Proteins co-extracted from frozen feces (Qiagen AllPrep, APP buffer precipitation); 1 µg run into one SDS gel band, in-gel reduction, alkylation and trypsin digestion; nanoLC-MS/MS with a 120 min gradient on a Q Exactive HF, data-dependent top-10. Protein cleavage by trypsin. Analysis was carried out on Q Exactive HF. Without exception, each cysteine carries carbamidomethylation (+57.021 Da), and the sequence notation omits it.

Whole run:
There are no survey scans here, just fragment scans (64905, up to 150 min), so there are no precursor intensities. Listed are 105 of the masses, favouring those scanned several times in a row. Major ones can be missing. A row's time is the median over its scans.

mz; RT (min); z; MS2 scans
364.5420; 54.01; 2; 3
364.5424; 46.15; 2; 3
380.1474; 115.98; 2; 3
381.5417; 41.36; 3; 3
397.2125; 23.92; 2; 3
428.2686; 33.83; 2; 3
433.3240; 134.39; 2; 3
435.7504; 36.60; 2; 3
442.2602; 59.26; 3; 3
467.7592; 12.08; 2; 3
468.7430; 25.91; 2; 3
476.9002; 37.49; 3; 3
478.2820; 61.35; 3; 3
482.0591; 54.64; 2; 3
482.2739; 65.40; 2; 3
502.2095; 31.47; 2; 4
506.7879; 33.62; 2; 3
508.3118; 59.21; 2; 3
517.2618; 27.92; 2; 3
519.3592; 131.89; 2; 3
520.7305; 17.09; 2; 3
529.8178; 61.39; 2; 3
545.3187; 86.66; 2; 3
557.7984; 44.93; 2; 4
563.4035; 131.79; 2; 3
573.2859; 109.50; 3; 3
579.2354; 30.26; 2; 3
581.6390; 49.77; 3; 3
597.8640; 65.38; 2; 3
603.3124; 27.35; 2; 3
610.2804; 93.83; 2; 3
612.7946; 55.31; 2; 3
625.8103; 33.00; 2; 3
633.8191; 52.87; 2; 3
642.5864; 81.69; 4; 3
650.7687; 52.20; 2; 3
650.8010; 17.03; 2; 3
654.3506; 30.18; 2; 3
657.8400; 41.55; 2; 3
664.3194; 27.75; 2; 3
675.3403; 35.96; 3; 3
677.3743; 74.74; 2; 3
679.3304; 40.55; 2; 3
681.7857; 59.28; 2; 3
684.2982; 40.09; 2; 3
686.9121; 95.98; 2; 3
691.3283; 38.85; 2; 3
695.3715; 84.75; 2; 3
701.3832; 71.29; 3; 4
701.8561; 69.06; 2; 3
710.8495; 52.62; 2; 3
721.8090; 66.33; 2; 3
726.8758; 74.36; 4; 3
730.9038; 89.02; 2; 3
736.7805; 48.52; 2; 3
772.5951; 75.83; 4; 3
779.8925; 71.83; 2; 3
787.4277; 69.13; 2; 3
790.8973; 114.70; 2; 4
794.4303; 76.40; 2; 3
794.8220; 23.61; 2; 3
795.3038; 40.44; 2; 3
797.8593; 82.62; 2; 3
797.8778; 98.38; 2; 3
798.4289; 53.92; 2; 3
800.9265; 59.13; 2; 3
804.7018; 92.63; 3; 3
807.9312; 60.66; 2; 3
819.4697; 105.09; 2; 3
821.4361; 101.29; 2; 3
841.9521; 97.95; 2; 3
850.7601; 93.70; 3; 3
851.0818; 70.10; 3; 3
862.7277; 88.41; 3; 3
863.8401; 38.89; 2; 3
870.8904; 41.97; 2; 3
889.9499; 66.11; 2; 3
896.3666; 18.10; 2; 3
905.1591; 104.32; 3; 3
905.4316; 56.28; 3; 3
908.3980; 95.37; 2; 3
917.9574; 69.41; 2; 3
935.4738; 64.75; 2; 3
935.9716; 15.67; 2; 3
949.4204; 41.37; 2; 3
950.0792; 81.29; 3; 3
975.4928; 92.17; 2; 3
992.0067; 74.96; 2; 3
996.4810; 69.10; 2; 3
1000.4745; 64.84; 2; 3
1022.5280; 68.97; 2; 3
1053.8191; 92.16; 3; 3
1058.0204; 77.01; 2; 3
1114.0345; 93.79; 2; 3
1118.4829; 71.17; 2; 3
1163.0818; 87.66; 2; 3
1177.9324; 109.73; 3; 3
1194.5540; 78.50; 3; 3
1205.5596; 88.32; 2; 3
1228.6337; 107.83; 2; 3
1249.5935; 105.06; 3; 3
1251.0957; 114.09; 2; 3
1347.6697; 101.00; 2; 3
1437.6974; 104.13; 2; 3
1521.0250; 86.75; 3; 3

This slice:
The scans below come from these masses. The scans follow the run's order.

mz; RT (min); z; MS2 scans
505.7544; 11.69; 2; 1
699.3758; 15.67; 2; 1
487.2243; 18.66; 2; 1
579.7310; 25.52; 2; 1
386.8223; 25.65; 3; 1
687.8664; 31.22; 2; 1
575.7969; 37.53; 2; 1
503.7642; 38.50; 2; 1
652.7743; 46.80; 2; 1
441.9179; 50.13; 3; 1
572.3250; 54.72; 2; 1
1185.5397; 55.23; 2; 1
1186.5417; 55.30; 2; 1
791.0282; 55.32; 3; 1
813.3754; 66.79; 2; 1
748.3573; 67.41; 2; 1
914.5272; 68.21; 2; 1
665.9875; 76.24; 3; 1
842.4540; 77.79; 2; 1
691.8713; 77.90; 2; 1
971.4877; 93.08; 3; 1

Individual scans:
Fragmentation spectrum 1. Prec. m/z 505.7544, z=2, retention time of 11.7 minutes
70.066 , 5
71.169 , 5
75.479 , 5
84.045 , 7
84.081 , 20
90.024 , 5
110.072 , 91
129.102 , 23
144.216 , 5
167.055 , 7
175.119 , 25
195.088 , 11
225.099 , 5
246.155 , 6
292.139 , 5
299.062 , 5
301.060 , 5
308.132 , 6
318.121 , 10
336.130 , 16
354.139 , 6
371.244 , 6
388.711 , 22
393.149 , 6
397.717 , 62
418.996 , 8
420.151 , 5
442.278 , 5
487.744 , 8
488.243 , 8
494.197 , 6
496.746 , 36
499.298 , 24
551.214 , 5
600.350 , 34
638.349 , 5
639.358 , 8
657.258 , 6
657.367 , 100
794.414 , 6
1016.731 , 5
Peak annotations: immonium P 70.066 | immonium E-18 84.045 | immonium H 110.072 | y1 175.119 | HG internal 195.088 | SH internal 225.099 | y2 246.155 | b3-18 336.130 | b3 354.139 | y8-18^2 388.711 | b4-18 393.149 | y8^2 397.717 | y4 442.278 | b5-18 494.197 | p-18^2 496.746 | y5 499.298 | b6-18 551.214 | y6 600.350 | y7-18 639.358 | y7 657.367 | y8 794.414
Match: ESHGTGPVAR
Estimated probability: 0.99

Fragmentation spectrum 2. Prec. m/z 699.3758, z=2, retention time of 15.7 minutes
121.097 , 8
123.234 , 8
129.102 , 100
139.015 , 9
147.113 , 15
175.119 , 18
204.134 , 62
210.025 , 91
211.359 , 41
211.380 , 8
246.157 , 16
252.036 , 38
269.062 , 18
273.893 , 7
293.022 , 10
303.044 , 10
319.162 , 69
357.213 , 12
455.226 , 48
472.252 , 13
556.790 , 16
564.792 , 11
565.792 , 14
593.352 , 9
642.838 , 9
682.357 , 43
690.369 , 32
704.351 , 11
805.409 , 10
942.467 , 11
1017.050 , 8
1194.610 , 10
Peak annotations: y1-18 129.102 | y1 147.113 | y2 204.134 | y3 319.162 | b3 357.213 | y12^2 642.838 | p-18^2 690.369 | y7 704.351 | y8 805.409 | y9 942.467 | b11 1194.610
Match: LKDVHTGNTLN[Deamidated]GK
Estimated probability: 0.99

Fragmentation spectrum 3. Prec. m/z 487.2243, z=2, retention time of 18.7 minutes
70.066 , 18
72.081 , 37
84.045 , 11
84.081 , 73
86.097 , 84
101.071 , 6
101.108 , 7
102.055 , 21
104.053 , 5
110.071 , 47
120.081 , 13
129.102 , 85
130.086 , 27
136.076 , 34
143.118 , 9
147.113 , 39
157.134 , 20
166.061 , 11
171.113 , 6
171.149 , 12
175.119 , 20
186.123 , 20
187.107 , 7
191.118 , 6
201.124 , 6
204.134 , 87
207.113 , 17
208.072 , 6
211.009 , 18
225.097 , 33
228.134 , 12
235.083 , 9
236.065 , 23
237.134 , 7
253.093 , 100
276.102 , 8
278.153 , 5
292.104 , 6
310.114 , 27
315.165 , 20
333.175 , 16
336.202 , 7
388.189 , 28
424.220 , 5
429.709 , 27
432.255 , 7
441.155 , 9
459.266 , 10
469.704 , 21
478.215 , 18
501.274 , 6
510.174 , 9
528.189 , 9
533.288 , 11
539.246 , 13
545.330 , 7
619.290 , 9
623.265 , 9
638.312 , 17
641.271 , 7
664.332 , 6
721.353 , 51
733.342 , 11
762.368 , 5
Peak annotations: immonium E-18 84.045 | immonium K-17 84.081 | immonium L/I 86.097 | immonium K 101.108 | immonium E 102.055 | immonium M 104.053 | immonium H 110.071 | y1-18 129.102 | y1-17 130.086 | y1 147.113 | y2-18 186.123 | y2-17 187.107 | SL internal 201.124 | y2 204.134 | a2 225.097 | b2-18 235.083 | b2 253.093 | GMS internal 276.102 | b3-18 292.104 | b3 310.114 | y3-18 315.165 | y3 333.175 | y8^2 429.709 | b4 441.155 | p-18^2 478.215 | b5-18 510.174 | b5 528.189 | y5 533.288 | b6-18 623.265 | b6 641.271 | y6 664.332 | y7 721.353
Match: DHGMSLEGK
Estimated probability: 0.99

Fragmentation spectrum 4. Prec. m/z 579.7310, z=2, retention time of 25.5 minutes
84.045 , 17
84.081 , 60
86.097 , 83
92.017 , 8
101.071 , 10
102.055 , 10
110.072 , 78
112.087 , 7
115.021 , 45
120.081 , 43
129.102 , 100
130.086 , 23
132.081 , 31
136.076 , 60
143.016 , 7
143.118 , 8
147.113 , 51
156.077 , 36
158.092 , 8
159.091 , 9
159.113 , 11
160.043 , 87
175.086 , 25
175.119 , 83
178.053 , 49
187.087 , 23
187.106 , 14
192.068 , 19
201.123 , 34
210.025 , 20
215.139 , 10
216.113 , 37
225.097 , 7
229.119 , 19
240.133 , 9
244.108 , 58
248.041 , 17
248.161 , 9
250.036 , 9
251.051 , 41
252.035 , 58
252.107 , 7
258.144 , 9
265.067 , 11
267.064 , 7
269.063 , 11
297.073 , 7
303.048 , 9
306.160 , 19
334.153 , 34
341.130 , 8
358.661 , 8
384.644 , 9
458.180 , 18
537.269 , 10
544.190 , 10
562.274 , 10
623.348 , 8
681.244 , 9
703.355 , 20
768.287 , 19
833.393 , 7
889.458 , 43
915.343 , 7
Peak annotations: immonium H 110.072 | immonium F 120.081 | y1 156.077 | immonium W 159.091 | a2 216.113 | b2 244.108 | y2-18 252.107 | y5^2 341.130 | y6^2 384.644 | y7^2 458.180 | y4 544.190 | y5 681.244 | y6 768.287 | y7 915.343
Match: GWFSHNCNH
Estimated probability: 0.65

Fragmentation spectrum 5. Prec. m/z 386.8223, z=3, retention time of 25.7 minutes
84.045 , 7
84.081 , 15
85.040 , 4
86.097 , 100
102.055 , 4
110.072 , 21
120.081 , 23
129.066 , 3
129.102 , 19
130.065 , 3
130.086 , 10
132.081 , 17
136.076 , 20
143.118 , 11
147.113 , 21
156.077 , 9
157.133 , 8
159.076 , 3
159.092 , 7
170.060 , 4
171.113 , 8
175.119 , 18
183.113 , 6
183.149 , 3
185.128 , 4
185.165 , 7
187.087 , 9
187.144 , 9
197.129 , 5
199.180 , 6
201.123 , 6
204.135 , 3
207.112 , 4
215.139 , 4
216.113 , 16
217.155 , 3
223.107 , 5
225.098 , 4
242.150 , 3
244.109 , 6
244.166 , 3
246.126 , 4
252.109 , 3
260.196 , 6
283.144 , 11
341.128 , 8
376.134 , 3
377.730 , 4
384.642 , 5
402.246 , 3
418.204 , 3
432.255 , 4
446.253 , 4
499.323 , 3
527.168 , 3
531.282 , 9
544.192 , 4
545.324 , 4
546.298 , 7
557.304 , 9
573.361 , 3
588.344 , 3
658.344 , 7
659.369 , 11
Peak annotations: immonium H 110.072 | immonium F 120.081 | y1 156.077 | immonium W 159.092 | a2 216.113 | b2 244.109 | y2-18 252.109 | y5^2 341.128 | y6-17^2 376.134 | y6^2 384.642 | y4-17 527.168 | y4 544.192
Match: GWFSHNCNH
Estimated probability: 0.80

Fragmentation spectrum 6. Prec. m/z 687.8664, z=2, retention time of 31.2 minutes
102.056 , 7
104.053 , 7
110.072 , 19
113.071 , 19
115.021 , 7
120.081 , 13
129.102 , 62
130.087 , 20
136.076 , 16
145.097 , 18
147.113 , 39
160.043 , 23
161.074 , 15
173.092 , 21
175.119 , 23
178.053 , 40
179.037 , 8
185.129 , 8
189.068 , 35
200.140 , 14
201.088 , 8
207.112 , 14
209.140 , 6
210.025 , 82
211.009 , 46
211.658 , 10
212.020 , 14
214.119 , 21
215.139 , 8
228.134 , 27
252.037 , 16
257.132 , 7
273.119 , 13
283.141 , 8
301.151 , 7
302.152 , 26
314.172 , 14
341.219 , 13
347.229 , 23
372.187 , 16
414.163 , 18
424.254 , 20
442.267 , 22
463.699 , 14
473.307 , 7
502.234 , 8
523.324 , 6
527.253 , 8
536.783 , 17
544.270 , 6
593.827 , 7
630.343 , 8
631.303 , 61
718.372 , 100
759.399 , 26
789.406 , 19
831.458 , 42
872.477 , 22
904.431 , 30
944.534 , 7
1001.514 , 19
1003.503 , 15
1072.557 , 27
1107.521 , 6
Peak annotations: immonium E 102.056 | immonium M 104.053 | y1-18 129.102 | y1-17 130.087 | y1 147.113 | a2 161.074 | b2 189.068 | NGT internal 273.119 | b3 302.152 | IAE internal 314.172 | AEIK internal 442.267 | b5 502.234 | y10^2 536.783 | y6 631.303 | y7 759.399 | y8 872.477 | y9 1001.514 | y10 1072.557
Match: GMIAEIKPNGTDK selected as M+1
Estimated probability: 0.60
Lower-ranked matches: GMLAEIKPNGTDK selected as M+1 (prob. 0.30)
I/L variants: identical fragment masses.

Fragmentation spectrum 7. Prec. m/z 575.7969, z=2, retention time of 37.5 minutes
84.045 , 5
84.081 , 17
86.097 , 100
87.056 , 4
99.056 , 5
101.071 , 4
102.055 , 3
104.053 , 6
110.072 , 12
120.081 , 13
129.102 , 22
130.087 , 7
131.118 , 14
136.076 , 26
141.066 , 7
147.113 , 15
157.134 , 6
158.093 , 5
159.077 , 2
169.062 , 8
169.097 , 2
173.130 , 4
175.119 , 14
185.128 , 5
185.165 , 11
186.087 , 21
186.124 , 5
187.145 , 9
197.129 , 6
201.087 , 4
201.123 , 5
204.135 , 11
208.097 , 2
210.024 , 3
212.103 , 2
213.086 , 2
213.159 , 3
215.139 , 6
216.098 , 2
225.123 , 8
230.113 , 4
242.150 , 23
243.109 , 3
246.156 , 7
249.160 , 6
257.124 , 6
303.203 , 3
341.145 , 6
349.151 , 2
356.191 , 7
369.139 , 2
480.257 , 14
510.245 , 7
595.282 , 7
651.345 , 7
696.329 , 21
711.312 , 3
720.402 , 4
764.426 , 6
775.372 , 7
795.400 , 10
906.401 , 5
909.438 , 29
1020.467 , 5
Peak annotations: immonium Q-17 84.045 | immonium L/I 86.097 | immonium N 87.056 | immonium Q 101.071 | immonium F 120.081 | AS-18 internal 141.066 | y1-17 158.093 | AS internal 159.077 | VT-28 internal 173.130 | y1 175.119 | VT internal 201.123 | b2-17 225.123 | b2 242.150 | QN internal 243.109 | b3 356.191 | y4 480.257 | y9-18^2 510.245 | y5 595.282 | y6 696.329 | y7 795.400 | y8 909.438 | y9-17 1020.467
Match: IQNVTDASFR
Estimated probability: 0.99

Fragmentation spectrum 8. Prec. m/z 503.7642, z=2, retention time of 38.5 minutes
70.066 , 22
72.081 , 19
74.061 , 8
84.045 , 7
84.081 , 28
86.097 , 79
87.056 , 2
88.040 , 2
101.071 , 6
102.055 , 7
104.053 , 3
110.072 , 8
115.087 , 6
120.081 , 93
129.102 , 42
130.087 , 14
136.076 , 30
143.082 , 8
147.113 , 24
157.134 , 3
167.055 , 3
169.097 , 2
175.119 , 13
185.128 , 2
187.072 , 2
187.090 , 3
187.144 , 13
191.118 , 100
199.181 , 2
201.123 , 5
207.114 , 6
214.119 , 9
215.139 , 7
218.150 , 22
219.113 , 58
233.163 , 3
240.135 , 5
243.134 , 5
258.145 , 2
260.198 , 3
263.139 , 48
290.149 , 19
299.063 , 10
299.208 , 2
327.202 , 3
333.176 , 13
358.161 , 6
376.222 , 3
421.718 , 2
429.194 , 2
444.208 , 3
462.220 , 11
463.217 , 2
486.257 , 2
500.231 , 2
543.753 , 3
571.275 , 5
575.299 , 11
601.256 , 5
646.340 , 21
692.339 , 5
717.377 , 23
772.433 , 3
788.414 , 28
Peak annotations: immonium E-18 84.045 | immonium K-17 84.081 | immonium L/I 86.097 | immonium D 88.040 | immonium E 102.055 | AA-28 internal 115.087 | immonium F 120.081 | y1-18 129.102 | y1-17 130.087 | AA internal 143.082 | y1 147.113 | AI-28 internal 157.134 | AI internal 185.128 | DA internal 187.072 | a2 191.118 | y2-17 201.123 | AAA internal 214.119 | IE-28 internal 215.139 | y2 218.150 | b2 219.113 | IE internal 243.134 | b3 290.149 | AAAI internal 327.202 | y3 333.176 | IED internal 358.161 | y4-18 444.208 | y4 462.220 | y5 575.299 | y6 646.340 | y7 717.377 | y8 788.414
Match: AFAAAIEDAK
Estimated probability: 0.99

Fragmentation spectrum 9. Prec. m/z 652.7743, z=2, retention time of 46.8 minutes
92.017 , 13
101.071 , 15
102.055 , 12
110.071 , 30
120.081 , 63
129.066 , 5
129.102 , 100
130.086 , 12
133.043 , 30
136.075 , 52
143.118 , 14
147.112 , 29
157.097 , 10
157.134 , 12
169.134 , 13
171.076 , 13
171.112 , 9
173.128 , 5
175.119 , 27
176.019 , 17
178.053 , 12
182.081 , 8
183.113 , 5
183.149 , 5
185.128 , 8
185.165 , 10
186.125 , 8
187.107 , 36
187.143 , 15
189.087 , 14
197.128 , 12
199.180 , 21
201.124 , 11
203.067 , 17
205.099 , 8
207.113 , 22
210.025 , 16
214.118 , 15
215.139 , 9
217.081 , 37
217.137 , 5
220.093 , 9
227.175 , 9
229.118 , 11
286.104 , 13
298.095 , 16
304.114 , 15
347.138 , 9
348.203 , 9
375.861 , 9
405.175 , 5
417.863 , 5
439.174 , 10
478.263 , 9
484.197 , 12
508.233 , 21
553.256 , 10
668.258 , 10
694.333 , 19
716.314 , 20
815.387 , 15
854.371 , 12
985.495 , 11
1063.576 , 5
Peak annotations: immonium H 110.071 | immonium F 120.081 | immonium C(cam) 133.043 | y2 187.107 | a2 189.087 | b2 217.081 | b3-18 286.104 | b3 304.114 | y3 347.138 | PLH internal 348.203 | y4 484.197 | CPLH internal 508.233 | y6 694.333 | y7 854.371
Match: TDSFCPLHCPA
Estimated probability: 0.99

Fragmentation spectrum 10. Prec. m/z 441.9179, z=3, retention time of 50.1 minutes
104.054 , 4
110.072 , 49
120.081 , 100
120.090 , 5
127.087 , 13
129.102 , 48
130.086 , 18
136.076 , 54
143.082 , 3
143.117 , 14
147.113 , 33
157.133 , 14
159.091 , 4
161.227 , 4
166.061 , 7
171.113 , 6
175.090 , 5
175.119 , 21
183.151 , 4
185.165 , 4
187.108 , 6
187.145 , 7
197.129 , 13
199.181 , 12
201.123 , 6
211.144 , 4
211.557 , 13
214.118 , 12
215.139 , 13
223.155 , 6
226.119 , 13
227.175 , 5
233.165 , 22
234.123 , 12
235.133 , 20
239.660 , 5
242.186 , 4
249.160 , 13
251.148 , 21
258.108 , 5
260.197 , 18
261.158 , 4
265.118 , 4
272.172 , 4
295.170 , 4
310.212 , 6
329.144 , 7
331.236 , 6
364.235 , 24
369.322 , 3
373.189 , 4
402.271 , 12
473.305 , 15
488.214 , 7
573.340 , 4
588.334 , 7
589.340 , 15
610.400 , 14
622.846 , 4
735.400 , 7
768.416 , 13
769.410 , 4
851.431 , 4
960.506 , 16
Peak annotations: immonium H 110.072 | immonium F 120.081 | y1-18 129.102 | y1-17 130.086 | AA internal 143.082 | y1 147.113 | a2 199.181 | AAA internal 214.118 | LH-28 internal 223.155 | PQ internal 226.119 | b2 227.175 | y2-18 242.186 | LH internal 251.148 | DAA internal 258.108 | y2 260.197 | DAAA internal 329.144 | y3 331.236 | b3 364.235 | PQF internal 373.189 | y4 402.271 | y5 473.305 | PQFD internal 488.214 | y6 588.334 | b5 589.340 | y7 735.400 | b7 851.431 | y9 960.506
Match: LLHPQFDAAALK
Estimated probability: 0.99

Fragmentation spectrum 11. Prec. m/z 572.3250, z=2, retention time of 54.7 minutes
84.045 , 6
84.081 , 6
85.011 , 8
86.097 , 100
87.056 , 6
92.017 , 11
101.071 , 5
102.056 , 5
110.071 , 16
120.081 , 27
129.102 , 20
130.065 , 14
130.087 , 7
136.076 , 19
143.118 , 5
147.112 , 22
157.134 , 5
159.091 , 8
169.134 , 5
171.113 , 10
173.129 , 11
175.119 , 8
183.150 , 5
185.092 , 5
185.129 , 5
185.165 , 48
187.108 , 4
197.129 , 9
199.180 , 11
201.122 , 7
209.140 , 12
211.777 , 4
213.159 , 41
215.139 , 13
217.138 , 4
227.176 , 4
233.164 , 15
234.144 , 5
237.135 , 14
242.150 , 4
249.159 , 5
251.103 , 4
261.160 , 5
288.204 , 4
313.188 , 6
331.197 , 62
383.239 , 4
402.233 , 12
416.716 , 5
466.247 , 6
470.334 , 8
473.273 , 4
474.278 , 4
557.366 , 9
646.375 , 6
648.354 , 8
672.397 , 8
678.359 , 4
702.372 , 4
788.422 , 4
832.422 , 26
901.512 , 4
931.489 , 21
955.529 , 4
Peak annotations: immonium K-17 84.081 | immonium L/I 86.097 | y1-18 129.102 | y1-17 130.087 | y1 147.112 | a2 185.165 | b2 213.159 | y7^2 416.716 | y8^2 466.247 | y4 470.334 | y5 557.366 | y6 672.397 | y7 832.422 | y8 931.489
Match: VLVCDSPLLK
Estimated probability: 0.99

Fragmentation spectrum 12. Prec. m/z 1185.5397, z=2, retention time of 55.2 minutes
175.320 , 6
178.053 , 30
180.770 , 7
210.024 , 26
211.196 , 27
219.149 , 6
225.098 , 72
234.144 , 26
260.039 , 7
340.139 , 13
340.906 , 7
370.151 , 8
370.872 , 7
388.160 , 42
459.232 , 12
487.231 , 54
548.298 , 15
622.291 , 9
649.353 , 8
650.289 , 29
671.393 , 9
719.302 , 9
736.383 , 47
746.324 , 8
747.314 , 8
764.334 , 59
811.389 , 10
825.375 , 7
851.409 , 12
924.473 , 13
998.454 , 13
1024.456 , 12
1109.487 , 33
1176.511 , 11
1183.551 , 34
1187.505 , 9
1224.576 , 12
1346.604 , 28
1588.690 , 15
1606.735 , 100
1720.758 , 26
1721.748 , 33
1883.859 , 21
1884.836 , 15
Peak annotations: b2 225.098 | y2 234.144 | b3-18 370.151 | b3 388.160 | a4 459.232 | b4 487.231 | y6 548.298 | y7 649.353 | b5 650.289 | y8 736.383 | b6-18 746.324 | b6-17 747.314 | b6 764.334 | y9 851.409 | b8 1024.456 | p-18^2 1176.511 | y12 1183.551 | b9 1187.505 | y13 1346.604 | y15 1606.735 | y16 1720.758 | b14 1721.748 | y17 1883.859
Match: HSYVYNPYYGQFDSTGGTVSK
Estimated probability: 0.99

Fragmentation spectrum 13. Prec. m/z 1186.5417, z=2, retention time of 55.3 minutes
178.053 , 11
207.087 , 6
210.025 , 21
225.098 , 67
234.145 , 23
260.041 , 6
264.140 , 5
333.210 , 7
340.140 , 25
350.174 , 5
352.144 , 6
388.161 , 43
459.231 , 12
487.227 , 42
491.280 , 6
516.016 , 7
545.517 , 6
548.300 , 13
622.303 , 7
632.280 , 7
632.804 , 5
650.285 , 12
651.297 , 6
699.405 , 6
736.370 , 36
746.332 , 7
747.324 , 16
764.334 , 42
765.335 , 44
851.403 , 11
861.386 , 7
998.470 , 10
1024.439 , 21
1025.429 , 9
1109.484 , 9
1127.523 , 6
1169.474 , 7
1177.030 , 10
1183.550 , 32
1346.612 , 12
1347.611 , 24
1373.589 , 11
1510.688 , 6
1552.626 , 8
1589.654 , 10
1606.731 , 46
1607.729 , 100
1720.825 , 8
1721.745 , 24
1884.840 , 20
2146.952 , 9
Peak annotations: b2-18 207.087 | b2 225.098 | y2 234.145 | y3 333.210 | b3 388.161 | a4 459.231 | b4 487.227 | y5 491.280 | y6 548.300 | b5-18 632.280 | b5 650.285 | y8 736.370 | b6-18 746.332 | b6 764.334 | b6 iso1 765.335 | y9 851.403 | b7 861.386 | y10 998.470 | b8 1024.439 | y11-17 1109.484 | b9-18 1169.474 | p-17^2 1177.030 | y12 1183.550 | y13 1346.612 | y13 iso1 1347.611 | y15 1606.731 | y15 iso1 1607.729
Match: HSYVYNPYYGQFDSTGGTVSK selected as M+2
Estimated probability: 0.99

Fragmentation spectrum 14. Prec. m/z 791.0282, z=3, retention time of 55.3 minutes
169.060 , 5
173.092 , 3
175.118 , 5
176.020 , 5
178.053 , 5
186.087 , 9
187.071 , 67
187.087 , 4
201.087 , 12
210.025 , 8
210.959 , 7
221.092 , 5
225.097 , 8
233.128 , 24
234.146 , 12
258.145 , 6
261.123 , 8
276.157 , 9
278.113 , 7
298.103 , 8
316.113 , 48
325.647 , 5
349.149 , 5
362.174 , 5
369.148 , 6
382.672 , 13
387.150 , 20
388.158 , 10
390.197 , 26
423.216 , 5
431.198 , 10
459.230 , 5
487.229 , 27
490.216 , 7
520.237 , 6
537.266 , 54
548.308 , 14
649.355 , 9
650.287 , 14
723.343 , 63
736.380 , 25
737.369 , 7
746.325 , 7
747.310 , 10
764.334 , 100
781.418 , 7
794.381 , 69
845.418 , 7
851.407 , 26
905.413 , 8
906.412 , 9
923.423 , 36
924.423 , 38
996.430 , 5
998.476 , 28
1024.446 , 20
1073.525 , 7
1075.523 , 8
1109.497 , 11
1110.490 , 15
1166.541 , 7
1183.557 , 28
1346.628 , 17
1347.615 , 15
Peak annotations: b2 225.097 | y2 234.146 | GTV internal 258.145 | b5^2 325.647 | YGQ internal 349.149 | b6^2 382.672 | b3 388.158 | b7^2 431.198 | a4 459.230 | b4 487.229 | y6 548.308 | y7 649.355 | b5 650.287 | y8 736.380 | b6-18 746.325 | b6-17 747.310 | b6 764.334 | y9 851.407 | y10 998.476 | b8 1024.446 | y11-17 1109.497 | y12-17 1166.541 | y12 1183.557 | y13 1346.628
Match: HSYVYNPYYGQFDSTGGTVSK selected as M+1
Estimated probability: 0.99

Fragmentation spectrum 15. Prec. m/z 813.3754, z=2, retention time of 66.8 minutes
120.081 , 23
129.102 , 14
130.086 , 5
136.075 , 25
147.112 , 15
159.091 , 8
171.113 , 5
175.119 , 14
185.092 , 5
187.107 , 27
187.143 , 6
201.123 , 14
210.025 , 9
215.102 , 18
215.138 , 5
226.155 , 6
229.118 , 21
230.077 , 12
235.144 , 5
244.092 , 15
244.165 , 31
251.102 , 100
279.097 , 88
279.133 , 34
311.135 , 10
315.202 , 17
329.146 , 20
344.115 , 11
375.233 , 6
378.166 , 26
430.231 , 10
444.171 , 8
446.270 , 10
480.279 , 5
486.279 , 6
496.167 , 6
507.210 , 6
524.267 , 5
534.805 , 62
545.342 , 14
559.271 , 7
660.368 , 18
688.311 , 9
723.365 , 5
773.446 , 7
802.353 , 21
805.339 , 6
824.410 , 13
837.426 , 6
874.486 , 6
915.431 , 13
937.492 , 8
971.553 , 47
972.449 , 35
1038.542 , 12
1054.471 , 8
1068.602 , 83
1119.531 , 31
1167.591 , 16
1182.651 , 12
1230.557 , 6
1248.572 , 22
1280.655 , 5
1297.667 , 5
Peak annotations: immonium F 120.081 | y1-18 129.102 | y1-17 130.086 | immonium Y 136.075 | y1 147.112 | GL internal 171.113 | VE-28 internal 201.123 | y2-18 226.155 | VE internal 229.118 | NE internal 244.092 | y2 244.165 | a2 251.102 | b2 279.097 | y3 315.202 | b3 378.166 | y4 430.231 | b4 507.210 | y5 559.271 | y6 688.311 | y7 802.353 | y8 915.431 | y9 972.449 | y10 1119.531 | y11-18 1230.557 | y11 1248.572
Match: DYVEFGLNEEDAPK
Estimated probability: 0.90
Apparently also in the isolation window: DVNDNPPTLDVASLR/2 at m/z 813.41, with y1 175.119 | b2 215.102 | b3 329.146 | y3 375.233 | b4 444.171 | y4 446.270 | y5 545.342 | y6 660.368 | y7 773.446 | y9 971.553 | y10 1068.602 | y11 1182.651 | y12 1297.667

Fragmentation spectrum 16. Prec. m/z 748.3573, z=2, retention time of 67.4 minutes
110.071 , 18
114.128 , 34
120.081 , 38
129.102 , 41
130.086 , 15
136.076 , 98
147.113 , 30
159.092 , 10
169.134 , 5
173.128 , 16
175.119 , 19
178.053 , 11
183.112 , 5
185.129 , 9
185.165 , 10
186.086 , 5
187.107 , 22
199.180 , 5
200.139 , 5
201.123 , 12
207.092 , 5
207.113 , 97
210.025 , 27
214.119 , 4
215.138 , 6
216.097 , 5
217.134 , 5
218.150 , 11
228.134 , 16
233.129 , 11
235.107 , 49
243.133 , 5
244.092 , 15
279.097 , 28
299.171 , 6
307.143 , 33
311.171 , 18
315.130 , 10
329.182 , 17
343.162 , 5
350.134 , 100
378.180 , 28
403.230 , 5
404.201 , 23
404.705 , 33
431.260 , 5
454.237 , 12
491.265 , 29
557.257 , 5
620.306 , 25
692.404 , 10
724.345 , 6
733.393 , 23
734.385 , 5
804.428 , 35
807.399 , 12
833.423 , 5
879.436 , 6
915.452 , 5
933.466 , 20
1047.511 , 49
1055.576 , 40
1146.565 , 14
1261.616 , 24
Peak annotations: y1-18 129.102 | y1-17 130.086 | immonium Y 136.076 | y1 147.113 | AL internal 185.129 | a2 207.113 | VN internal 214.119 | LE-28 internal 215.138 | NE-28 internal 216.097 | b2 235.107 | LE internal 243.133 | NE internal 244.092 | YD internal 279.097 | y2 307.143 | NEA internal 315.130 | VNE internal 343.162 | b3 350.134 | y3 378.180 | y4 491.265 | y5 620.306 | y6 733.393 | y7 804.428 | y8-18 915.452 | y8 933.466 | y9 1047.511 | y11 1261.616
Match: AYDVNEALELACK
Estimated probability: 0.99

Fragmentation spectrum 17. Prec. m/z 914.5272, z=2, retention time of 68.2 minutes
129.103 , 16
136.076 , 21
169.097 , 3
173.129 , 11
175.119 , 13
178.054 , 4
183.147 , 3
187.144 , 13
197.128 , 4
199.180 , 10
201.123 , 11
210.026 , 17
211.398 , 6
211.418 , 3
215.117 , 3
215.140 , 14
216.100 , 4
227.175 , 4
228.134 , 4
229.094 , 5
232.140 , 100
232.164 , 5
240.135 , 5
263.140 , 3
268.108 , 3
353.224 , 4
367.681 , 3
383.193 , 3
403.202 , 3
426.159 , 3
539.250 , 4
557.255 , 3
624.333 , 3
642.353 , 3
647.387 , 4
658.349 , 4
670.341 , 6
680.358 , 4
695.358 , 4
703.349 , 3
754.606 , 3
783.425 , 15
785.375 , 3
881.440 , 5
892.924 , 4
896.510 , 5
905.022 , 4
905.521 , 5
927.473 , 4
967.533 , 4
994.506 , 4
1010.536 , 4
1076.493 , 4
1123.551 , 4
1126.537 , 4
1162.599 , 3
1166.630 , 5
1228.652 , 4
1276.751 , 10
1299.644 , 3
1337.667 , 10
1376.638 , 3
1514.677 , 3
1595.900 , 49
Peak annotations: immonium Y 136.076 | y1 175.119 | TI-28 internal 187.144 | PV internal 197.128 | a2 199.180 | y2-17 215.117 | TI internal 215.140 | b2 227.175 | y2 232.140 | b4-18 353.224 | y12^2 647.387 | y6 658.349 | p-18^2 905.022 | p-17^2 905.521 | y9-17 967.533 | y12-17 1276.751 | b15 1595.900
Match: LIGSYPVIGIRPTIDGR selected as M+1
Estimated probability: 0.70

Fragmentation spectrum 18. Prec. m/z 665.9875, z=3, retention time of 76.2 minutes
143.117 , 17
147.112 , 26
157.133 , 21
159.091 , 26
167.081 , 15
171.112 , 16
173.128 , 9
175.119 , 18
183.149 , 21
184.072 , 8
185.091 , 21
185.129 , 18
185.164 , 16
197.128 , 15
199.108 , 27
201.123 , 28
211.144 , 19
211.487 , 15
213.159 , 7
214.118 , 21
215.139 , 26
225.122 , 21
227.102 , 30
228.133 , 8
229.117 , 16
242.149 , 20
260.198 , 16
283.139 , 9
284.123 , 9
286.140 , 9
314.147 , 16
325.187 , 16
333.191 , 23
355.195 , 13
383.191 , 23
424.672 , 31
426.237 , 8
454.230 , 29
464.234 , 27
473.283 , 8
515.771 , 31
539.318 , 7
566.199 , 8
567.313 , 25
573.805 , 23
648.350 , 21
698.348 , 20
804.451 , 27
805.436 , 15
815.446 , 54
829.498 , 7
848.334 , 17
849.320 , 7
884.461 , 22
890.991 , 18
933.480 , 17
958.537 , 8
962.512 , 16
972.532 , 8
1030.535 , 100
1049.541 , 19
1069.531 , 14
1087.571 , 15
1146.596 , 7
Peak annotations: y1 147.112 | immonium W 159.091 | b2 214.118 | GVA internal 228.133 | PEG internal 284.123 | EGV internal 286.140 | y2 333.191 | VPEG internal 383.191 | PEGVA internal 454.230 | y3 464.234 | y9^2 515.771 | PEGVAI internal 567.313 | y5 648.350 | y7 804.451 | b8-18 848.334 | b8-17 849.320 | y8 933.480 | y9 1030.535
Match: VNCYGANSVPEGVAIMWK selected as M+1
Estimated probability: 0.90

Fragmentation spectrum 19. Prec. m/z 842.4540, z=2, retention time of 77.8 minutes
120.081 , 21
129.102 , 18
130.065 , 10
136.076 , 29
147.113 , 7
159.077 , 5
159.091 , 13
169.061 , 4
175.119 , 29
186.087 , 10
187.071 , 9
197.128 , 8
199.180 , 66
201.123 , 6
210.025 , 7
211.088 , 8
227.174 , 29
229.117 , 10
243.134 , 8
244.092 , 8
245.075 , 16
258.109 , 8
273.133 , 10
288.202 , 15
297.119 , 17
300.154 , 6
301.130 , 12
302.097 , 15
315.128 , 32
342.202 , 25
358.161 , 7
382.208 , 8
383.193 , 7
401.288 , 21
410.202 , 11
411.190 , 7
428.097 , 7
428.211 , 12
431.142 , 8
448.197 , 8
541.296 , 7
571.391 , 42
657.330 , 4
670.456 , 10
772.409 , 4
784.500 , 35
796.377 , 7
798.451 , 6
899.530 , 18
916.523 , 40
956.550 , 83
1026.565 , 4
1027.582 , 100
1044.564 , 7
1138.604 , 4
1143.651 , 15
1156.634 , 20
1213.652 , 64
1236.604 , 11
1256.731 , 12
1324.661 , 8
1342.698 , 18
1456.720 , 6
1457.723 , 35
Peak annotations: Q[Deamidated]G-28 internal 159.077 | y1 175.119 | Q[Deamidated]G internal 187.071 | a2 199.180 | LD-28 internal 201.123 | b2 227.174 | LD internal 229.117 | AGD internal 244.092 | DQ[Deamidated] internal 245.075 | GEA internal 258.109 | y2 288.202 | DQ[Deamidated]G internal 302.097 | GEAG internal 315.128 | b3 342.202 | LDQ[Deamidated] internal 358.161 | y3 401.288 | DQ[Deamidated]GE internal 431.142 | y5 571.391 | y6 670.456 | y7 784.500 | y8 899.530 | y9 956.550 | y10 1027.582 | y11-18 1138.604 | y11 1156.634 | y12 1213.652 | y13 1342.698 | y14 1457.723
Match: LLDQ[Deamidated]GEAGDNVGLLLR
Estimated probability: 0.95

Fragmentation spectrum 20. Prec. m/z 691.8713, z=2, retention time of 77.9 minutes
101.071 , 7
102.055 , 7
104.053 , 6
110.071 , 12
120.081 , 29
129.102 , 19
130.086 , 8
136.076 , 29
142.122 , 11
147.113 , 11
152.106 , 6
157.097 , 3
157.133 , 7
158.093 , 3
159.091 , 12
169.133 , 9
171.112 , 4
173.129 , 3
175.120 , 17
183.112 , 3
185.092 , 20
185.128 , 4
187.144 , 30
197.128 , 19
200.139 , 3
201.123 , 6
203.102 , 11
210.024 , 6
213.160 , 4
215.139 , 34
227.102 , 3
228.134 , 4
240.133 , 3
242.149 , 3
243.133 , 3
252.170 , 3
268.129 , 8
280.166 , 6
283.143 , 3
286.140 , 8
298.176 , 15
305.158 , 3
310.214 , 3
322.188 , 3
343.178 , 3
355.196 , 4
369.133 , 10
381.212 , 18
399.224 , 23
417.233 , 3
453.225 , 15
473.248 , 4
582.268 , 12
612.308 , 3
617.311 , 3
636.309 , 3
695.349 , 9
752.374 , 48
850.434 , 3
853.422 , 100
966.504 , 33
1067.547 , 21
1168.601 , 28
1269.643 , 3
Peak annotations: immonium E 102.055 | immonium M 104.053 | immonium F 120.081 | y1-17 158.093 | GL internal 171.112 | y1 175.120 | TT-18 internal 185.092 | a2 187.144 | b2-18 197.128 | TT internal 203.102 | b2 215.139 | LE internal 243.133 | b3-18 298.176 | y2-17 305.158 | y2 322.188 | b4-18 399.224 | b4 417.233 | y3 453.225 | y4 582.268 | y5 695.349 | y6 752.374 | y7 853.422 | y8 966.504 | y9 1067.547 | y10 1168.601 | y11 1269.643
Match: LTTTITGLEMFR
Estimated probability: 0.99

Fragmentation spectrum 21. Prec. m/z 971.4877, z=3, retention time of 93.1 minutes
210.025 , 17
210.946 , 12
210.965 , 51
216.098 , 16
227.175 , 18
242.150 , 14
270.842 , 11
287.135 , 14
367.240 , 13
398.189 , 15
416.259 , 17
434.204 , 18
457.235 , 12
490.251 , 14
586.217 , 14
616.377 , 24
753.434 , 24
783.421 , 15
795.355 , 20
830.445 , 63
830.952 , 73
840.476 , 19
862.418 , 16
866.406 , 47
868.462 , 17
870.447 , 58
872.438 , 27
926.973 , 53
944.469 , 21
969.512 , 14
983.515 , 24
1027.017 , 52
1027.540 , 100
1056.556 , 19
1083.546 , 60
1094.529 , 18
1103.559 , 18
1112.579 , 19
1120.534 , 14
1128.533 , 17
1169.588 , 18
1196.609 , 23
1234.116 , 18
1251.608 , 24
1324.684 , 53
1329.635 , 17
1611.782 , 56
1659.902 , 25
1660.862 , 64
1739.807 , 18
Peak annotations: no assignments
Match: unidentified

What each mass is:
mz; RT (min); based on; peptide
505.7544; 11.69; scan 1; ESHGTGPVAR
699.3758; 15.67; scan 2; LKDVHTGNTLN[Deamidated]GK
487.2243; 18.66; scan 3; DHGMSLEGK
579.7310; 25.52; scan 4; GWFSHNCNH (uncertain)
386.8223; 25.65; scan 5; GWFSHNCNH (uncertain)
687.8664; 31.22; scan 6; GMIAEIKPNGTDK selected as M+1 (I or L uncertain)
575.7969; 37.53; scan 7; IQNVTDASFR
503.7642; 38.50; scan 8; AFAAAIEDAK
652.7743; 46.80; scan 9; TDSFCPLHCPA
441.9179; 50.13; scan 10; LLHPQFDAAALK
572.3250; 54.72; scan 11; VLVCDSPLLK
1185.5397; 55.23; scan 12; HSYVYNPYYGQFDSTGGTVSK
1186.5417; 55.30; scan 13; HSYVYNPYYGQFDSTGGTVSK selected as M+2
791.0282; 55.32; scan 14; HSYVYNPYYGQFDSTGGTVSK selected as M+1
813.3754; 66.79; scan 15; DYVEFGLNEEDAPK
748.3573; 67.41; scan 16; AYDVNEALELACK
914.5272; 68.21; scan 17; LIGSYPVIGIRPTIDGR selected as M+1 (uncertain)
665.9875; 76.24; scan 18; VNCYGANSVPEGVAIMWK selected as M+1
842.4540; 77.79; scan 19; LLDQ[Deamidated]GEAGDNVGLLLR
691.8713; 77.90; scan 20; LTTTITGLEMFR
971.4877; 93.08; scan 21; not assigned